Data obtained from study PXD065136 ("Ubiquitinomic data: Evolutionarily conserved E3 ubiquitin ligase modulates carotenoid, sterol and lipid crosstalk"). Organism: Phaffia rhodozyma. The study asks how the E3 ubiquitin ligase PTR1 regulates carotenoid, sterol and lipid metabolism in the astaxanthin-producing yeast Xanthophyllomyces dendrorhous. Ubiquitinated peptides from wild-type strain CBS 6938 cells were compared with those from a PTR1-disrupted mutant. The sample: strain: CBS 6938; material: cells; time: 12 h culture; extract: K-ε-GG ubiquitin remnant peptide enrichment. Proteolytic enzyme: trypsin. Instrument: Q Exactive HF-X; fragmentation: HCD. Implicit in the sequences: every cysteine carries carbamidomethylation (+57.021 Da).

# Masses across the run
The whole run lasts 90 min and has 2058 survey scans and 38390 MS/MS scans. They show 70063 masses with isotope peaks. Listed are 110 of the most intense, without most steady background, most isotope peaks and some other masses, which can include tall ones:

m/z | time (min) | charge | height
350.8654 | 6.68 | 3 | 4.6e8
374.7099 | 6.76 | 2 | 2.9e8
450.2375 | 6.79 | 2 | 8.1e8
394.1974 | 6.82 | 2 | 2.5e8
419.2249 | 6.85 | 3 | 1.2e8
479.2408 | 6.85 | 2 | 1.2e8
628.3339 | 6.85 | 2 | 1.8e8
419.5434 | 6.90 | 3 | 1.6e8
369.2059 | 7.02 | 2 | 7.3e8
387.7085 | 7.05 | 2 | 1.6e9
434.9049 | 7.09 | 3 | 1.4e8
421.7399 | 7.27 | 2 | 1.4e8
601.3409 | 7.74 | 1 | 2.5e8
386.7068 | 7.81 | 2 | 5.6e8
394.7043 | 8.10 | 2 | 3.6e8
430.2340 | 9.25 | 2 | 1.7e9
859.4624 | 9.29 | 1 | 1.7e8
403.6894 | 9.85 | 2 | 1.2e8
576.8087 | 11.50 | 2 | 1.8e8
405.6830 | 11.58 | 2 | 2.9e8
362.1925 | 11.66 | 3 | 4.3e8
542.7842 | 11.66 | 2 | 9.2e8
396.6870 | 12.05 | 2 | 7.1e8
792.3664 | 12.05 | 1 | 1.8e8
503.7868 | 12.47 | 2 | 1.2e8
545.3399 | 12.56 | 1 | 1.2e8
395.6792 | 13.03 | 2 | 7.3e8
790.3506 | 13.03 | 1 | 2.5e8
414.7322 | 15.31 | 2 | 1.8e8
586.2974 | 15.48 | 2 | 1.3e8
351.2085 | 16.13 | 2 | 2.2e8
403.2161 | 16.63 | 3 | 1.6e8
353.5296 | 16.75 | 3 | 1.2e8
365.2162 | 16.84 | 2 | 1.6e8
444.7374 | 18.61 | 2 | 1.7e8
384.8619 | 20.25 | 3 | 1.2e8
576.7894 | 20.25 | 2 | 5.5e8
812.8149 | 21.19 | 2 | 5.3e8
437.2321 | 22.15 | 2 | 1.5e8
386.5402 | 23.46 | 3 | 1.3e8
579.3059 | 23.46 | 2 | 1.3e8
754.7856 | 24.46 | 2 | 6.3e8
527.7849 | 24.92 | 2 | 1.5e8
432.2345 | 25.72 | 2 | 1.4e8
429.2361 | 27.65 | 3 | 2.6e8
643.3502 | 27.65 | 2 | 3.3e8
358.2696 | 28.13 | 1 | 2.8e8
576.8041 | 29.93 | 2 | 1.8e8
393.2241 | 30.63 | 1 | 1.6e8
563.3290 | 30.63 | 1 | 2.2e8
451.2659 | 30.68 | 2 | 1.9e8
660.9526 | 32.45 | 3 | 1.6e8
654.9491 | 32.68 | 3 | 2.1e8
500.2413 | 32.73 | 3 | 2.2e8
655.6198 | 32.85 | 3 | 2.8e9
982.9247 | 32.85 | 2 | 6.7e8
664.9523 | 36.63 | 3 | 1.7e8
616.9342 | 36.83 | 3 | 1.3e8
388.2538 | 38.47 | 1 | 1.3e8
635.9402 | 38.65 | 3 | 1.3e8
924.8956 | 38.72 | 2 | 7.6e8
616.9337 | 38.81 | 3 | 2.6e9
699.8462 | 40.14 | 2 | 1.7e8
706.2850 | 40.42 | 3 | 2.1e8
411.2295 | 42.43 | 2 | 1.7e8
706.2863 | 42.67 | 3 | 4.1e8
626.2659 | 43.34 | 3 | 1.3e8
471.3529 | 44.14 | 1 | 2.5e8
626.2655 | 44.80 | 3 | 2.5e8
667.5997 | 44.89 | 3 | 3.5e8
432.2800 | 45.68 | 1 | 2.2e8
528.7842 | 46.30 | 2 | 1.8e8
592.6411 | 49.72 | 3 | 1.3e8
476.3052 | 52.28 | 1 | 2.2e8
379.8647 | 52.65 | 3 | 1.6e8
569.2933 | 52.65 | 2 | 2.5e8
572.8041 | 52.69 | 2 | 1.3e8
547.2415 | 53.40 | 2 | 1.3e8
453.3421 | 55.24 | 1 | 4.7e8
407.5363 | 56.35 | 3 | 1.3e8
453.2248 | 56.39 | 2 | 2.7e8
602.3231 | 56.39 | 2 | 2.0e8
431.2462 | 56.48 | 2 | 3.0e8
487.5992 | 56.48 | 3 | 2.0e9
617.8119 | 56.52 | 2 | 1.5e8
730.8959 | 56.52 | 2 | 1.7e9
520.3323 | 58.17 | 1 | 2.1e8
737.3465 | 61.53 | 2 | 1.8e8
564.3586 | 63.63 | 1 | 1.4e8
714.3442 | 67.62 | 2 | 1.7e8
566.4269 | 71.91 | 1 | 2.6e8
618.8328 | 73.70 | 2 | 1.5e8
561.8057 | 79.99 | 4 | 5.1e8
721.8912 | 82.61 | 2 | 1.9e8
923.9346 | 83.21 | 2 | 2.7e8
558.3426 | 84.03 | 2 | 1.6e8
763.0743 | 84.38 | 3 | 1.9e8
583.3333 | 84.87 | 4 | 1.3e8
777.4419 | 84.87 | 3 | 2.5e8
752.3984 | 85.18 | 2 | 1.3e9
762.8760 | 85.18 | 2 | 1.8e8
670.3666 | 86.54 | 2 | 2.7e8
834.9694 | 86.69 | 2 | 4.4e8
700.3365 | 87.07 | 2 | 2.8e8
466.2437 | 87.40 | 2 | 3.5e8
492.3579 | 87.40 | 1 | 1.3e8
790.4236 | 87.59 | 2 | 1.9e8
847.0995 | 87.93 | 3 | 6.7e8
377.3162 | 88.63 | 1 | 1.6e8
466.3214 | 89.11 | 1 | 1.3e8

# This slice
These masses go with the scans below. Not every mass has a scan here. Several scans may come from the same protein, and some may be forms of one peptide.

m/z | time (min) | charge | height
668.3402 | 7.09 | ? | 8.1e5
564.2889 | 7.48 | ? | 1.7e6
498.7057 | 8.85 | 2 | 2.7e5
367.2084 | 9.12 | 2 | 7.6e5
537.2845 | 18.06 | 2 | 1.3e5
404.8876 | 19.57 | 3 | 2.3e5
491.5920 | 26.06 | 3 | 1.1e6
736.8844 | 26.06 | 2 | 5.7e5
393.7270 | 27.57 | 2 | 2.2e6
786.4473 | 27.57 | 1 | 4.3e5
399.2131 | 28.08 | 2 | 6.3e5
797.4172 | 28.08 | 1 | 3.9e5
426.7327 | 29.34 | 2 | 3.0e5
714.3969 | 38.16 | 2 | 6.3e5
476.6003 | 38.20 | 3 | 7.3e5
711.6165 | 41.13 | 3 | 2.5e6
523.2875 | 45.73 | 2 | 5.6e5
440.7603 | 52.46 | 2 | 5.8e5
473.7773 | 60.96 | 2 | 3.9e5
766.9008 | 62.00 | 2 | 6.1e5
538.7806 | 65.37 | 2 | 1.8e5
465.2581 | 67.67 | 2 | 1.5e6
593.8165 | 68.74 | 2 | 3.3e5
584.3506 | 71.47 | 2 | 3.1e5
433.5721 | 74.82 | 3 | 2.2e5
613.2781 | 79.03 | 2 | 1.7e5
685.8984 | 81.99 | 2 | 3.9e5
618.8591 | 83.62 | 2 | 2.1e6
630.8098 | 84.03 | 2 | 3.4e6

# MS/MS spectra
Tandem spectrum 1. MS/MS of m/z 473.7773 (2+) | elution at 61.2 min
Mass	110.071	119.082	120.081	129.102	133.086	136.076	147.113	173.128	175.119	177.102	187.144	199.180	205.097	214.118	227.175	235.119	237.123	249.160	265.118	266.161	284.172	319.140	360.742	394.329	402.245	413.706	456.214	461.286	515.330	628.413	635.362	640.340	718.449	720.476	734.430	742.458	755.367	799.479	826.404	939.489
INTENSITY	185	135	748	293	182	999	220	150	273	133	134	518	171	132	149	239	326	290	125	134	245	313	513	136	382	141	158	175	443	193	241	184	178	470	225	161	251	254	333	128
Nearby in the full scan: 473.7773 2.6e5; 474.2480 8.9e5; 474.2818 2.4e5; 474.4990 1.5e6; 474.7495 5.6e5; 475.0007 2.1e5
Call: FGNLIINR
Match confidence: firm
Source protein: Pre-mRNA-splicing factor RSE1 (A0A0F7SUP8, Phaffia rhodozyma)
Ion assignments: 120.081 = immonium F, 175.119 = y1, 177.102 = a2, 205.097 = b2, 319.140 = b3, 402.245 = y3, 515.330 = y4, 628.413 = y5, 742.458 = y6, 799.479 = y7

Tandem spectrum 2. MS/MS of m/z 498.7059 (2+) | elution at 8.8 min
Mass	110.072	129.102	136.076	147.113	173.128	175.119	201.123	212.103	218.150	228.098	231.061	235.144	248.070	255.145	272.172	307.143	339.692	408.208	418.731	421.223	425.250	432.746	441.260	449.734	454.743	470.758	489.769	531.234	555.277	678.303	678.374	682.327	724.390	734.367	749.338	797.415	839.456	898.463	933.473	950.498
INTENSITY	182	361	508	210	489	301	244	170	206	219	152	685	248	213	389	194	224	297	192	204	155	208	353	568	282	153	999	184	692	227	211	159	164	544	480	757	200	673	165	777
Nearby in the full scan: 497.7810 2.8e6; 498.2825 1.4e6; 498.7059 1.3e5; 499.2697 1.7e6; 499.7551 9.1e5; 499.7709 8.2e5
Call: SCAFSHCK
Match confidence: good
Source protein: CLASP N-terminal domain (A0A0F7SGI0, Phaffia rhodozyma)
Ion assignments: 110.072 = immonium H, 129.102 = y1-18, 147.113 = y1, 248.070 = b2, 307.143 = y2, 531.234 = y4, 678.303 = y5, 749.338 = y6

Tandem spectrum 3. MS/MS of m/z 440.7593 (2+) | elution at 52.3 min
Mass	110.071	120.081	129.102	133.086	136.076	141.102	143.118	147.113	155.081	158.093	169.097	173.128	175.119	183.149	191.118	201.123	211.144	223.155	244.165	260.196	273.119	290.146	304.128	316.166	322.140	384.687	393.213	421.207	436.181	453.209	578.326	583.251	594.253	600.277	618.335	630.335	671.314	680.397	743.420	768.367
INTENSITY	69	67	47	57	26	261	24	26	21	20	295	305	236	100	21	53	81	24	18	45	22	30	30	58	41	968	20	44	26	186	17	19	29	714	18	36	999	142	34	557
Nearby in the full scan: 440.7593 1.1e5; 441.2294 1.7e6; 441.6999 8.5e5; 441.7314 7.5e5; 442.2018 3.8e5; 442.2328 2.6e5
Call: TVSSFVLK
Match confidence: good
Source protein: CLASP N-terminal domain (A0A0F7SGI0, Phaffia rhodozyma)
Ion assignments: 120.081 = immonium F, 129.102 = y1-18, 147.113 = y1, 173.128 = a2, 201.123 = b2, 260.196 = y2, 680.397 = y6
Probable second peptide in the scan: IPAFYDR (2+), giving 175.119 = y1, 211.144 = b2, 290.146 = y2, 453.209 = y3, 600.277 = y4, 671.314 = y5, 768.367 = y6

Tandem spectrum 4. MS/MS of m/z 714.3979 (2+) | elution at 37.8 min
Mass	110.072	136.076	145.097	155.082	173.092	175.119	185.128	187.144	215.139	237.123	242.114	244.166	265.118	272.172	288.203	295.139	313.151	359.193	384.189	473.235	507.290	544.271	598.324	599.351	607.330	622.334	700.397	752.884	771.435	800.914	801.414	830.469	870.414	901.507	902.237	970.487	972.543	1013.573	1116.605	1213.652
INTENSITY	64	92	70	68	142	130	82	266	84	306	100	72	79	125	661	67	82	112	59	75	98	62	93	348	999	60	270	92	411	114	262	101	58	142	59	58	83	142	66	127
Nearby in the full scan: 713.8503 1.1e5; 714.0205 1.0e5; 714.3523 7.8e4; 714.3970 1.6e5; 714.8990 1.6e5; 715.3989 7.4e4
Call: TLPGSAAETSIRPK
Match confidence: good
Source protein: CLASP N-terminal domain (A0A0F7SGI0, Phaffia rhodozyma)
Ion assignments: 187.144 = a2, 215.139 = b2, 242.114 = internal PGS, 244.166 = y2, 313.151 = internal PGSA, 384.189 = internal PGSAA, 598.324 = b7, 607.330 = y12^2, 830.469 = y7, 901.507 = y8, 972.543 = y9, 1116.605 = y11, 1213.652 = y12

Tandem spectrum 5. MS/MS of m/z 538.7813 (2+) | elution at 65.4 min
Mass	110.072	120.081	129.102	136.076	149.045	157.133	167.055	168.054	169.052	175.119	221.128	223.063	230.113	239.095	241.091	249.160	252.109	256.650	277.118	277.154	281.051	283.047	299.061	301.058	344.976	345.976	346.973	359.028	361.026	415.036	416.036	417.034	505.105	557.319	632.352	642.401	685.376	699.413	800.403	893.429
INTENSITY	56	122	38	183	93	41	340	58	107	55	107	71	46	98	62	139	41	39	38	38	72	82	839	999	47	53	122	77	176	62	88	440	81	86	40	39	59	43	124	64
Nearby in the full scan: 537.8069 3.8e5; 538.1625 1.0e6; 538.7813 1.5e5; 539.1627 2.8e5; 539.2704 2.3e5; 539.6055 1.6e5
Call: YLDQPWVR
Match confidence: good
Source protein: Carboxypeptidase (A0A0F7SHC7, Phaffia rhodozyma)
Ion assignments: 136.076 = immonium Y, 175.119 = y1, 249.160 = a2, 277.154 = b2, 557.319 = y4, 685.376 = y5, 800.403 = y6

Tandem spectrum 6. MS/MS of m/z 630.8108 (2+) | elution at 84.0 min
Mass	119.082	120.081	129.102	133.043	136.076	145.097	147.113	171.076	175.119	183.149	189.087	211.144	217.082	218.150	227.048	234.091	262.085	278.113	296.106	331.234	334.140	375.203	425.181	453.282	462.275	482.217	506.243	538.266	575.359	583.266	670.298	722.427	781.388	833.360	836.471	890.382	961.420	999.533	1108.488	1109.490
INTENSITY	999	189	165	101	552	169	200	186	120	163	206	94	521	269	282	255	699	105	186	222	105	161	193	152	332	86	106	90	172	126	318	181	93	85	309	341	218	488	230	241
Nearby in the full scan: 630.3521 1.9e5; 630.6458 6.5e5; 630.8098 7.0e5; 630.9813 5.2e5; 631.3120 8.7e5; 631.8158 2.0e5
Call: TCYNFIMLAK
Match confidence: firm
Source protein: Peptidyl-prolyl cis-trans isomerase-like 2 (A0A0F7SH51, Phaffia rhodozyma)
Ion assignments: 120.081 = immonium F, 129.102 = y1-18, 133.043 = immonium C(cam), 136.076 = immonium Y, 147.113 = y1, 218.150 = y2, 234.091 = a2, 262.085 = b2, 331.234 = y3, 375.203 = internal NFI, 425.181 = internal YNF, 462.275 = y4, 506.243 = internal NFIM, 538.266 = internal YNFI, 575.359 = y5, 722.427 = y6, 836.471 = y7, 999.533 = y8

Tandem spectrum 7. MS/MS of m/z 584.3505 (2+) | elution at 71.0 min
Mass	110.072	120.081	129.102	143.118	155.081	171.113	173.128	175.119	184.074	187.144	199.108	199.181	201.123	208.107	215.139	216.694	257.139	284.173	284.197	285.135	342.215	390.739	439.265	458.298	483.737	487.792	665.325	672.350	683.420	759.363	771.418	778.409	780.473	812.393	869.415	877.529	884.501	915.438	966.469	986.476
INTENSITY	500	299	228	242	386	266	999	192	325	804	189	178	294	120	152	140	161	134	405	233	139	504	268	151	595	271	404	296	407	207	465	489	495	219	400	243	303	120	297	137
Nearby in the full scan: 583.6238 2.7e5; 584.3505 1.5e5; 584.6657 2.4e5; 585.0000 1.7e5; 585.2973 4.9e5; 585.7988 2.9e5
Call: GIIIVSAVMHK
Match confidence: firm
Source protein: Pre-mRNA-splicing factor RSE1 (A0A0F7SUP8, Phaffia rhodozyma)
Ion assignments: 110.072 = immonium H, 129.102 = y1-18, 143.118 = a2, 171.113 = b2, 284.173 = y2, 284.197 = b3, 672.350 = y6, 771.418 = y7, 884.501 = y8

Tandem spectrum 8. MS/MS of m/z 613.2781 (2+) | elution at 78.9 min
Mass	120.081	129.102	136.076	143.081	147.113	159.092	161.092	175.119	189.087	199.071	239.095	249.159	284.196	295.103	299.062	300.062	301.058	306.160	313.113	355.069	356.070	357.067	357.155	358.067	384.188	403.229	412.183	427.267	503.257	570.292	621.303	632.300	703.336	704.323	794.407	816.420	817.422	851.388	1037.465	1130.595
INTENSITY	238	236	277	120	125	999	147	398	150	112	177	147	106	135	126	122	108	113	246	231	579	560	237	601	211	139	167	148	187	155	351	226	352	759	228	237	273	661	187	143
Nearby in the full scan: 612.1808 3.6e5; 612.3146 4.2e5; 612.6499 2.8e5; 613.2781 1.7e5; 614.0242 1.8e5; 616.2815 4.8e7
Call: TSWFGEDLDR
Match confidence: firm
Source protein: Peptidyl-prolyl cis-trans isomerase-like 2 (A0A0F7SH51, Phaffia rhodozyma)
Ion assignments: 120.081 = immonium F, 159.092 = immonium W, 161.092 = a2, 175.119 = y1, 189.087 = b2, 357.155 = b3-18, 403.229 = y3, 704.323 = y6, 851.388 = y7, 1037.465 = y8

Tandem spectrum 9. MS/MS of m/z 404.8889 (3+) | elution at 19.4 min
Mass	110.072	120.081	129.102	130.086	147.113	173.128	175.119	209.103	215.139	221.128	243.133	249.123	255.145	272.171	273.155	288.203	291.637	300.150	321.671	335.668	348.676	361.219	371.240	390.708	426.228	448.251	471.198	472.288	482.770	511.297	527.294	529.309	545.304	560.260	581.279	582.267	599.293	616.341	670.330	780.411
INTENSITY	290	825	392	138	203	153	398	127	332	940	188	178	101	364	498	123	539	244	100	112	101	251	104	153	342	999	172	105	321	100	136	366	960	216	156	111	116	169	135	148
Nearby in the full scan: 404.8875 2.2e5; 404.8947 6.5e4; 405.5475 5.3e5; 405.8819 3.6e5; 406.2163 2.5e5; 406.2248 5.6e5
Call: TFLAGHRPGEK
Match confidence: good
Source protein: SGNH hydrolase-type esterase domain (A0A0F7SHU3, Phaffia rhodozyma)
Ion assignments: 110.072 = immonium H, 120.081 = immonium F, 129.102 = y1-18, 130.086 = y1-17, 147.113 = y1, 221.128 = a2, 249.123 = b2, 390.708 = y7^2, 426.228 = y8^2, 482.770 = y9^2, 780.411 = y7
Probable second peptide in the scan: KAHFDAPSSVR (3+), giving 175.119 = y1, 361.219 = y3, 448.251 = y4, 545.304 = y5, 599.293 = b5, 616.341 = y6, 670.330 = b6

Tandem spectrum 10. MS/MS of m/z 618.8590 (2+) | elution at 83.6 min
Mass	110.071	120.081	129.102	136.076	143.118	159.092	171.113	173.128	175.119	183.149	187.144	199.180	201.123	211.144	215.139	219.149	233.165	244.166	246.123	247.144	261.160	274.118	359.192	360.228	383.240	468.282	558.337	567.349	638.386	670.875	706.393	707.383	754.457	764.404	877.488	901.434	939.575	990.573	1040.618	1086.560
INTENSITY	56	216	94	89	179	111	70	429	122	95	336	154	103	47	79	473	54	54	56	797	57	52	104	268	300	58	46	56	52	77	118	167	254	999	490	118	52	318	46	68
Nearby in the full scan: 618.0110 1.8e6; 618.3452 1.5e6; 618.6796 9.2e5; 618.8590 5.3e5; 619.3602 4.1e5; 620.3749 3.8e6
Call: VFLIGGAQIYR
Match confidence: firm
Source protein: Dihydrofolate reductase (A0A0F7SGG4, Phaffia rhodozyma)
Ion assignments: 120.081 = immonium F, 136.076 = immonium Y, 143.118 = internal IG-28, 171.113 = internal IG, 175.119 = y1, 219.149 = a2, 233.165 = internal FL-28, 247.144 = b2, 261.160 = internal FL, 360.228 = b3, 707.383 = y6, 764.404 = y7, 877.488 = y8, 990.573 = y9

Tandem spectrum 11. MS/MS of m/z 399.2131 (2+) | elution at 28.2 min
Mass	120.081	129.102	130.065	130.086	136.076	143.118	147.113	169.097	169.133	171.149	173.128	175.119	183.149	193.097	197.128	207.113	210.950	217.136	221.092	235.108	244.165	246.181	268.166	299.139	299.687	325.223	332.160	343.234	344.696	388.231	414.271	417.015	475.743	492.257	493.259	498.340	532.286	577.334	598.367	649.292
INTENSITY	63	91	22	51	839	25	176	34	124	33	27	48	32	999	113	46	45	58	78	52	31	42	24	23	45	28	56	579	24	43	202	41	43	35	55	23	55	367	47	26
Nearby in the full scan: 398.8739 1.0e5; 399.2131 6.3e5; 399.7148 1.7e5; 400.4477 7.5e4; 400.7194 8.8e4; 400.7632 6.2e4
Call: GYYAPVK
Match confidence: firm
Source protein: Pre-mRNA-splicing factor RSE1 (A0A0F7SUP8, Phaffia rhodozyma)
Ion assignments: 129.102 = y1-18, 130.086 = y1-17, 136.076 = immonium Y, 147.113 = y1, 169.097 = internal AP, 169.133 = internal PV-28, 193.097 = a2, 197.128 = internal PV, 207.113 = internal YA-28, 221.092 = b2, 235.108 = internal YA, 246.181 = y2, 268.166 = internal APV, 325.223 = y3-18, 332.160 = internal YAP, 343.234 = y3, 414.271 = y4, 577.334 = y5

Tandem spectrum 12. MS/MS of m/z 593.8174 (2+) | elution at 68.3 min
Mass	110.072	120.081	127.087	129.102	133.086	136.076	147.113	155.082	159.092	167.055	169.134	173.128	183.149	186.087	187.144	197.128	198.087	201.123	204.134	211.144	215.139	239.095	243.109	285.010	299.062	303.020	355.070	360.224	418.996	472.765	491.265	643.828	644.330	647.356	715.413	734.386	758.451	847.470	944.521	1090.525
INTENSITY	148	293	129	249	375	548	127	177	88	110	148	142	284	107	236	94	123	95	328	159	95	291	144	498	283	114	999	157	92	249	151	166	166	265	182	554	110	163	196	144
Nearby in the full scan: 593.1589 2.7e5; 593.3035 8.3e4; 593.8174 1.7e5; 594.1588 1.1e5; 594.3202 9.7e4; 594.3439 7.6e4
Call: GGAGPLSGVMGVGK
Match confidence: firm
Source protein: Protein tyrosine kinase 9/actin monomer-binding protein (A0A0F7SM94, Phaffia rhodozyma)
Ion assignments: 129.102 = y1-18, 147.113 = y1, 186.087 = b3, 204.134 = y2, 243.109 = b4, 360.224 = y4, 472.765 = y10^2, 491.265 = y5, 647.356 = y7, 734.386 = y8, 847.470 = y9, 944.521 = y10

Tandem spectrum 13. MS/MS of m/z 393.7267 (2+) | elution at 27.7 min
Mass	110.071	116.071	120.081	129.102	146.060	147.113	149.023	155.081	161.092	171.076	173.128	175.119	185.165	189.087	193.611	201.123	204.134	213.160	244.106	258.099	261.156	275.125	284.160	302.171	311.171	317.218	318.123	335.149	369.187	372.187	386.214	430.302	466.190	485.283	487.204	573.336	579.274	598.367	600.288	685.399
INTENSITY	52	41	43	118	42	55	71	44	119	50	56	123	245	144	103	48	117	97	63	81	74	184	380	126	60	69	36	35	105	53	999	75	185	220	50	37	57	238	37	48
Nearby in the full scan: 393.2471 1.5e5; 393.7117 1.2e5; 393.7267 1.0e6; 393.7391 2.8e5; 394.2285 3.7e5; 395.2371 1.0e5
Call: TSLVPGGR
Match confidence: firm
Source protein: Pre-mRNA-splicing factor RSE1 (A0A0F7SUP8, Phaffia rhodozyma)
Ion assignments: 155.081 = internal PG, 161.092 = a2, 171.076 = b2-18, 173.128 = internal SL-28, 175.119 = y1, 185.165 = internal LV-28, 189.087 = b2, 193.611 = y4^2, 201.123 = internal SL, 213.160 = internal LV, 284.160 = b3-18, 302.171 = b3, 311.171 = internal VPGG, 369.187 = y4-17, 386.214 = y4, 485.283 = y5, 598.367 = y6, 685.399 = y7
Probable second peptide in the scan: HHPDLIMCR (3+), giving 275.125 = b2, 335.149 = y2, 466.190 = y3, 487.204 = b4, 579.274 = y4, 600.288 = b5

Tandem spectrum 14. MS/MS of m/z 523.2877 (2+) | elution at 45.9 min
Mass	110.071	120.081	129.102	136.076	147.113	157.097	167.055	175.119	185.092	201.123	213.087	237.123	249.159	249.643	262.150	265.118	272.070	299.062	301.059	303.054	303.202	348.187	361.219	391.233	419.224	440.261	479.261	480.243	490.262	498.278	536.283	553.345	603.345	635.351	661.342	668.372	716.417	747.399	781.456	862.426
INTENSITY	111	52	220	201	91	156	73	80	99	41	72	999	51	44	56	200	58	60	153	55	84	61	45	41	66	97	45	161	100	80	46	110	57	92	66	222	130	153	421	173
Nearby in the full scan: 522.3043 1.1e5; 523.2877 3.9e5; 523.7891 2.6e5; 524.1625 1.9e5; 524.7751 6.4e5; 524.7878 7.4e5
Call: TYLDIHGVK
Match confidence: firm
Source protein: CLASP N-terminal domain (A0A0F7SGI0, Phaffia rhodozyma)
Ion assignments: 110.071 = immonium H, 129.102 = y1-18, 136.076 = immonium Y, 147.113 = y1, 157.097 = internal GV, 237.123 = a2, 265.118 = b2, 303.202 = y3, 391.233 = y7^2, 440.261 = y4, 479.261 = internal LDIH, 553.345 = y5, 668.372 = y6, 781.456 = y7

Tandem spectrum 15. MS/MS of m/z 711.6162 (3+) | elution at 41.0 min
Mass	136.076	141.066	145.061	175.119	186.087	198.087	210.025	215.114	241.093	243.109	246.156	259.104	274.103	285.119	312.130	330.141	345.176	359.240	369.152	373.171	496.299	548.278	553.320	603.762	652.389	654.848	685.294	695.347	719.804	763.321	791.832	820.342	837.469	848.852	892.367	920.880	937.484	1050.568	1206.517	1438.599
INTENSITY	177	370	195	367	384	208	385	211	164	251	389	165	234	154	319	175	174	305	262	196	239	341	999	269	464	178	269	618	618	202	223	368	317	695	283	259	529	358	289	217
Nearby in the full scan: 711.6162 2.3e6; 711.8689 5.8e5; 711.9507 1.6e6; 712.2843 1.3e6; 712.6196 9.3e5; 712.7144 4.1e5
Call: unidentified

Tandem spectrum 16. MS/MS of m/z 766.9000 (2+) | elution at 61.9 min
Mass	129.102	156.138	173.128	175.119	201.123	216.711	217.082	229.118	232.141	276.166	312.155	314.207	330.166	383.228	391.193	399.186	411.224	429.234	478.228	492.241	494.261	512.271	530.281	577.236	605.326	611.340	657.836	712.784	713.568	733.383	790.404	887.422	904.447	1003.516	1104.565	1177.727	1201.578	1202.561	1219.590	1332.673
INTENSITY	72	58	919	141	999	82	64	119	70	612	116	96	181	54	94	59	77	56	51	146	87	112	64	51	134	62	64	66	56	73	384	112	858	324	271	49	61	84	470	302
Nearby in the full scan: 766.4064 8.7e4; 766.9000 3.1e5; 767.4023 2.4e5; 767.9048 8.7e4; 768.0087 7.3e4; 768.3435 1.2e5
Call: TVIDTVNGQLTDTR
Match confidence: firm
Source protein: Pre-mRNA-splicing factor RSE1 (A0A0F7SUP8, Phaffia rhodozyma)
Ion assignments: 173.128 = a2, 175.119 = y1, 201.123 = b2, 217.082 = internal DT, 229.118 = internal ID, 276.166 = y2, 312.155 = internal IDT-18, 314.207 = b3, 330.166 = internal IDT, 391.193 = y3, 411.224 = b4-18, 429.234 = b4, 492.241 = y4, 512.271 = b5-18, 530.281 = b5, 605.326 = y5, 611.340 = b6-18, 657.836 = y12-18^2, 733.383 = y6, 790.404 = y7, 887.422 = y8-17, 904.447 = y8, 1003.516 = y9, 1104.565 = y10, 1201.578 = y11-18, 1202.561 = y11-17, 1219.590 = y11, 1332.673 = y12

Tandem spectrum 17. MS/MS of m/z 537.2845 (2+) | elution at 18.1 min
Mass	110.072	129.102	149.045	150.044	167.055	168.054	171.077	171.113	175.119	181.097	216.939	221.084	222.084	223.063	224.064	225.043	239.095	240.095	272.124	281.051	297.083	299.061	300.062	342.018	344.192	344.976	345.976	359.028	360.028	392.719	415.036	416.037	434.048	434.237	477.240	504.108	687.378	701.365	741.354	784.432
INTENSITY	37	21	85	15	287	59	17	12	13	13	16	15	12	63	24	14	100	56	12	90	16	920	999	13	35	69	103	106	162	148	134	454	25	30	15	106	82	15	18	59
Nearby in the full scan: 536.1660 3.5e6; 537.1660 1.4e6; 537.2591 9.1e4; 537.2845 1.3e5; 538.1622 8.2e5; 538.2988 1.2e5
Call: TSTPPISSQR
Match confidence: good
Source protein: FAD synthase (A0A0F7SRP8, Phaffia rhodozyma)
Ion assignments: 171.077 = b2-18, 175.119 = y1, 272.124 = b3-18, 344.192 = y6^2, 392.719 = y7^2, 434.237 = y8-18^2, 477.240 = y4, 687.378 = y6, 784.432 = y7

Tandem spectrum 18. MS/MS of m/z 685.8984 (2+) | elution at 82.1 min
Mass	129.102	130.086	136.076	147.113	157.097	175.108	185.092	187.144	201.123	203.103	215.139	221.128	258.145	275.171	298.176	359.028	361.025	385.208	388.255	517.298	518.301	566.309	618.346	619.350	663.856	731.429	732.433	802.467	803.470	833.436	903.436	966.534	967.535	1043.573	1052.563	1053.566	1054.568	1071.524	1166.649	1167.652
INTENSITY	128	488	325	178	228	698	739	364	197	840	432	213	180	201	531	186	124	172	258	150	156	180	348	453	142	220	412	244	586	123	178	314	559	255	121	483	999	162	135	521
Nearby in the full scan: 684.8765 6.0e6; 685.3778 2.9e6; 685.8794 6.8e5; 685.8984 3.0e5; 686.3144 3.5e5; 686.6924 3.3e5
Call: TILPILTQGATDK
Match confidence: good
Source protein: CLASP N-terminal domain (A0A0F7SGI0, Phaffia rhodozyma)
Ion assignments: 129.102 = y1-18, 130.086 = y1-17, 147.113 = y1, 187.144 = a2, 215.139 = b2, 833.436 = y8, 1043.573 = y10
Probable second peptide in the scan: TTLSYAITELQK (2+), giving 203.103 = b2, 275.171 = y2, 388.255 = y3, 517.298 = y4, 618.346 = y5, 731.429 = y6, 802.467 = y7, 1052.563 = y9

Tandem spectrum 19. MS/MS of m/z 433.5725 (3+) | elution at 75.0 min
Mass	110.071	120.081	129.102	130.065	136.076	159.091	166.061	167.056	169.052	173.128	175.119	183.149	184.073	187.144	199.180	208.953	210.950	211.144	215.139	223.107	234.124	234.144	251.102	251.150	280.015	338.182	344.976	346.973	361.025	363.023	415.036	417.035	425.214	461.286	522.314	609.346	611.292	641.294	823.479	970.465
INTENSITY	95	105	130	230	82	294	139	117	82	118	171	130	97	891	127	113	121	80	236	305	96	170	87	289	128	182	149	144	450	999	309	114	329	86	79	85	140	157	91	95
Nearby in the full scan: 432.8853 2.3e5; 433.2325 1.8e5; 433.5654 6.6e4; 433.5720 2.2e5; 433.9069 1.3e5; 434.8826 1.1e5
Call: IHPILNWSYR
Match confidence: firm
Source protein: FAD synthase (A0A0F7SRP8, Phaffia rhodozyma)
Ion assignments: 110.071 = immonium H, 136.076 = immonium Y, 159.091 = immonium W, 175.119 = y1, 251.150 = b2, 338.182 = y2, 425.214 = y3, 461.286 = b4, 611.292 = y4

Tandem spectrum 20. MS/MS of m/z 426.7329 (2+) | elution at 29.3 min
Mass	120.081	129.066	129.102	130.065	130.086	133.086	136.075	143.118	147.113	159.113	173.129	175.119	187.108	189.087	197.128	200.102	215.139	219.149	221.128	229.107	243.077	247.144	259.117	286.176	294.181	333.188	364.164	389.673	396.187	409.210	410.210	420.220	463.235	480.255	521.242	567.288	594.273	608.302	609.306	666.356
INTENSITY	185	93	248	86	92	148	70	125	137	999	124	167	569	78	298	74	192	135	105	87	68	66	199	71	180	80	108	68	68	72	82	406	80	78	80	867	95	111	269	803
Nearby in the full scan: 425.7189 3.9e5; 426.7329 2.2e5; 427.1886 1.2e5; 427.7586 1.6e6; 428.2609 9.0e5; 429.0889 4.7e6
Call: SVVFSGTR
Match confidence: firm
Source protein: Antiviral helicase (A0A0F7SNI9, Phaffia rhodozyma)
Ion assignments: 120.081 = immonium F, 159.113 = a2, 175.119 = y1, 187.108 = b2, 219.149 = internal VF-28, 247.144 = internal VF, 286.176 = b3, 333.188 = y3, 420.220 = y4, 567.288 = y5, 666.356 = y6

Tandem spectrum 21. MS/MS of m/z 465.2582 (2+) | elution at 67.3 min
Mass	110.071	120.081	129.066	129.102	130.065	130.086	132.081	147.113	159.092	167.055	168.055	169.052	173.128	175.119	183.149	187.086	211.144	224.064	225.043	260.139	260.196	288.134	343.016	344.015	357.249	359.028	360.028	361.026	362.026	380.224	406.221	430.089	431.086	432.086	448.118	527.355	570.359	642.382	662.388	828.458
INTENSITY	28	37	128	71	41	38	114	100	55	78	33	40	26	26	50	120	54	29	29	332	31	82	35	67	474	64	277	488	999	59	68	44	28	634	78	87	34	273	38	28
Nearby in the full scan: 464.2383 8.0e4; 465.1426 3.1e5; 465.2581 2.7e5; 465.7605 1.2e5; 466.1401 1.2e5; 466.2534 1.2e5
Call: TWDGIPLK
Match confidence: firm
Source protein: Dihydrofolate reductase (A0A0F7SGG4, Phaffia rhodozyma)
Ion assignments: 129.102 = y1-18, 130.086 = y1-17, 147.113 = y1, 159.092 = immonium W, 260.139 = a2, 260.196 = y2, 288.134 = b2, 357.249 = y3, 406.221 = y7-17^2, 527.355 = y5, 642.382 = y6, 828.458 = y7

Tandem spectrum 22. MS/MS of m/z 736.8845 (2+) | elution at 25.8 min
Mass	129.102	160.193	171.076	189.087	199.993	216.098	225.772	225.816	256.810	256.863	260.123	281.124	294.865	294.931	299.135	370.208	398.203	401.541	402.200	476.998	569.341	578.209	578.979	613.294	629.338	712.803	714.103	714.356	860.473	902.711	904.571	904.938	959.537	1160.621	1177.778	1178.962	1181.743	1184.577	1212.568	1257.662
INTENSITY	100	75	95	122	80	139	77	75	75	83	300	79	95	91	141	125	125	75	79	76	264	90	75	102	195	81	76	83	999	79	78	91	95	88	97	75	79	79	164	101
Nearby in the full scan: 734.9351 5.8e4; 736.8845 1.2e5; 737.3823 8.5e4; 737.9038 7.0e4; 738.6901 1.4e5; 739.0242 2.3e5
Call: TNPSNVPGHPISPR
Match confidence: good
Source protein: Protein phosphatase 4 regulatory subunit 2 related protein (A0A0F7SYM2, Phaffia rhodozyma)
Ion assignments: 216.098 = b2, 281.124 = internal NPS-18, 299.135 = internal NPS, 398.203 = internal PSNV, 569.341 = y5, 613.294 = b6, 629.338 = y12^2, 860.473 = y8, 959.537 = y9, 1160.621 = y11, 1184.577 = b12-17, 1257.662 = y12

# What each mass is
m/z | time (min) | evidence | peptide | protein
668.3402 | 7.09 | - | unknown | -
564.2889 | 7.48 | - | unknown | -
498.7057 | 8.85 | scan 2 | SCAFSHCK | CLASP N-terminal domain (A0A0F7SGI0)
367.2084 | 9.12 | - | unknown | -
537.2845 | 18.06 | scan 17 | TSTPPISSQR | FAD synthase (A0A0F7SRP8)
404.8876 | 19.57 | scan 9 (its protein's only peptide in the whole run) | TFLAGHRPGEK | SGNH hydrolase-type esterase domain (A0A0F7SHU3) (rests on one peptide)
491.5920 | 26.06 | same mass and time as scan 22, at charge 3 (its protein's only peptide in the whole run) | TNPSNVPGHPISPR | Protein phosphatase 4 regulatory subunit 2 related protein (A0A0F7SYM2) (rests on one peptide)
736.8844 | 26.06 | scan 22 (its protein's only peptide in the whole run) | TNPSNVPGHPISPR | Protein phosphatase 4 regulatory subunit 2 related protein (A0A0F7SYM2) (rests on one peptide)
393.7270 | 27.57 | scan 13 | TSLVPGGR | Pre-mRNA-splicing factor RSE1 (A0A0F7SUP8)
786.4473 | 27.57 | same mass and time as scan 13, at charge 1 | TSLVPGGR | Pre-mRNA-splicing factor RSE1 (A0A0F7SUP8)
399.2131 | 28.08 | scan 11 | GYYAPVK | Pre-mRNA-splicing factor RSE1 (A0A0F7SUP8)
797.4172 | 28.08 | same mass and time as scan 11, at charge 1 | GYYAPVK | Pre-mRNA-splicing factor RSE1 (A0A0F7SUP8)
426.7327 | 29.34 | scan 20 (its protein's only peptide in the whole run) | SVVFSGTR | Antiviral helicase (A0A0F7SNI9) (rests on one peptide)
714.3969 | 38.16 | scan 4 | TLPGSAAETSIRPK | CLASP N-terminal domain (A0A0F7SGI0)
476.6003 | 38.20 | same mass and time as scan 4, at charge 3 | TLPGSAAETSIRPK | CLASP N-terminal domain (A0A0F7SGI0)
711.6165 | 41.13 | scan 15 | unknown | -
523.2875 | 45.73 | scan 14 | TYLDIHGVK | CLASP N-terminal domain (A0A0F7SGI0)
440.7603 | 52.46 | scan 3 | TVSSFVLK | CLASP N-terminal domain (A0A0F7SGI0)
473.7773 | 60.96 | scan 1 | FGNLIINR | Pre-mRNA-splicing factor RSE1 (A0A0F7SUP8)
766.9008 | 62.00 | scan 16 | TVIDTVNGQLTDTR | Pre-mRNA-splicing factor RSE1 (A0A0F7SUP8)
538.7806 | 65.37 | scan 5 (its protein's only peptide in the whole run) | YLDQPWVR | Carboxypeptidase (A0A0F7SHC7) (rests on one peptide)
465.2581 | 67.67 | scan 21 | TWDGIPLK | Dihydrofolate reductase (A0A0F7SGG4)
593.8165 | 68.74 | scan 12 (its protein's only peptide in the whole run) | GGAGPLSGVMGVGK | Protein tyrosine kinase 9/actin monomer-binding protein (A0A0F7SM94) (rests on one peptide)
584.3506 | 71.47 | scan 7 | GIIIVSAVMHK | Pre-mRNA-splicing factor RSE1 (A0A0F7SUP8)
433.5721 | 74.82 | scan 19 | IHPILNWSYR | FAD synthase (A0A0F7SRP8)
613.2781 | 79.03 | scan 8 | TSWFGEDLDR | Peptidyl-prolyl cis-trans isomerase-like 2 (A0A0F7SH51)
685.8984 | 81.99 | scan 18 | TILPILTQGATDK | CLASP N-terminal domain (A0A0F7SGI0)
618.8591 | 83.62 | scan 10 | VFLIGGAQIYR | Dihydrofolate reductase (A0A0F7SGG4)
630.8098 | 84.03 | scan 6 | TCYNFIMLAK | Peptidyl-prolyl cis-trans isomerase-like 2 (A0A0F7SH51)

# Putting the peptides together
- Scans 1, 7, 11, 13 and 16: 5 peptides of Pre-mRNA-splicing factor RSE1 (A0A0F7SUP8, Phaffia rhodozyma). These scans cover residues 298-308, 692-705, 1051-1058, 1108-1115 and 1166-1172 of its 1218 residues.
- Scans 2, 3, 4, 14 and 18: 5 peptides of CLASP N-terminal domain (A0A0F7SGI0, Phaffia rhodozyma). These scans cover residues 464-476, 482-498, 753-766 and 899-906 of its 1226 residues.
- Scans 6 and 8: 2 peptides of Peptidyl-prolyl cis-trans isomerase-like 2 (A0A0F7SH51, Phaffia rhodozyma). These scans cover residues 334-343 and 507-516 of its 595 residues.
- Scans 10 and 21: 2 peptides of Dihydrofolate reductase (A0A0F7SGG4, Phaffia rhodozyma). These scans cover residues 35-42 and 93-103 of its 184 residues.
- Scans 17 and 19: 2 peptides of FAD synthase (A0A0F7SRP8, Phaffia rhodozyma). These scans cover residues 20-29 and 199-208 of its 308 residues.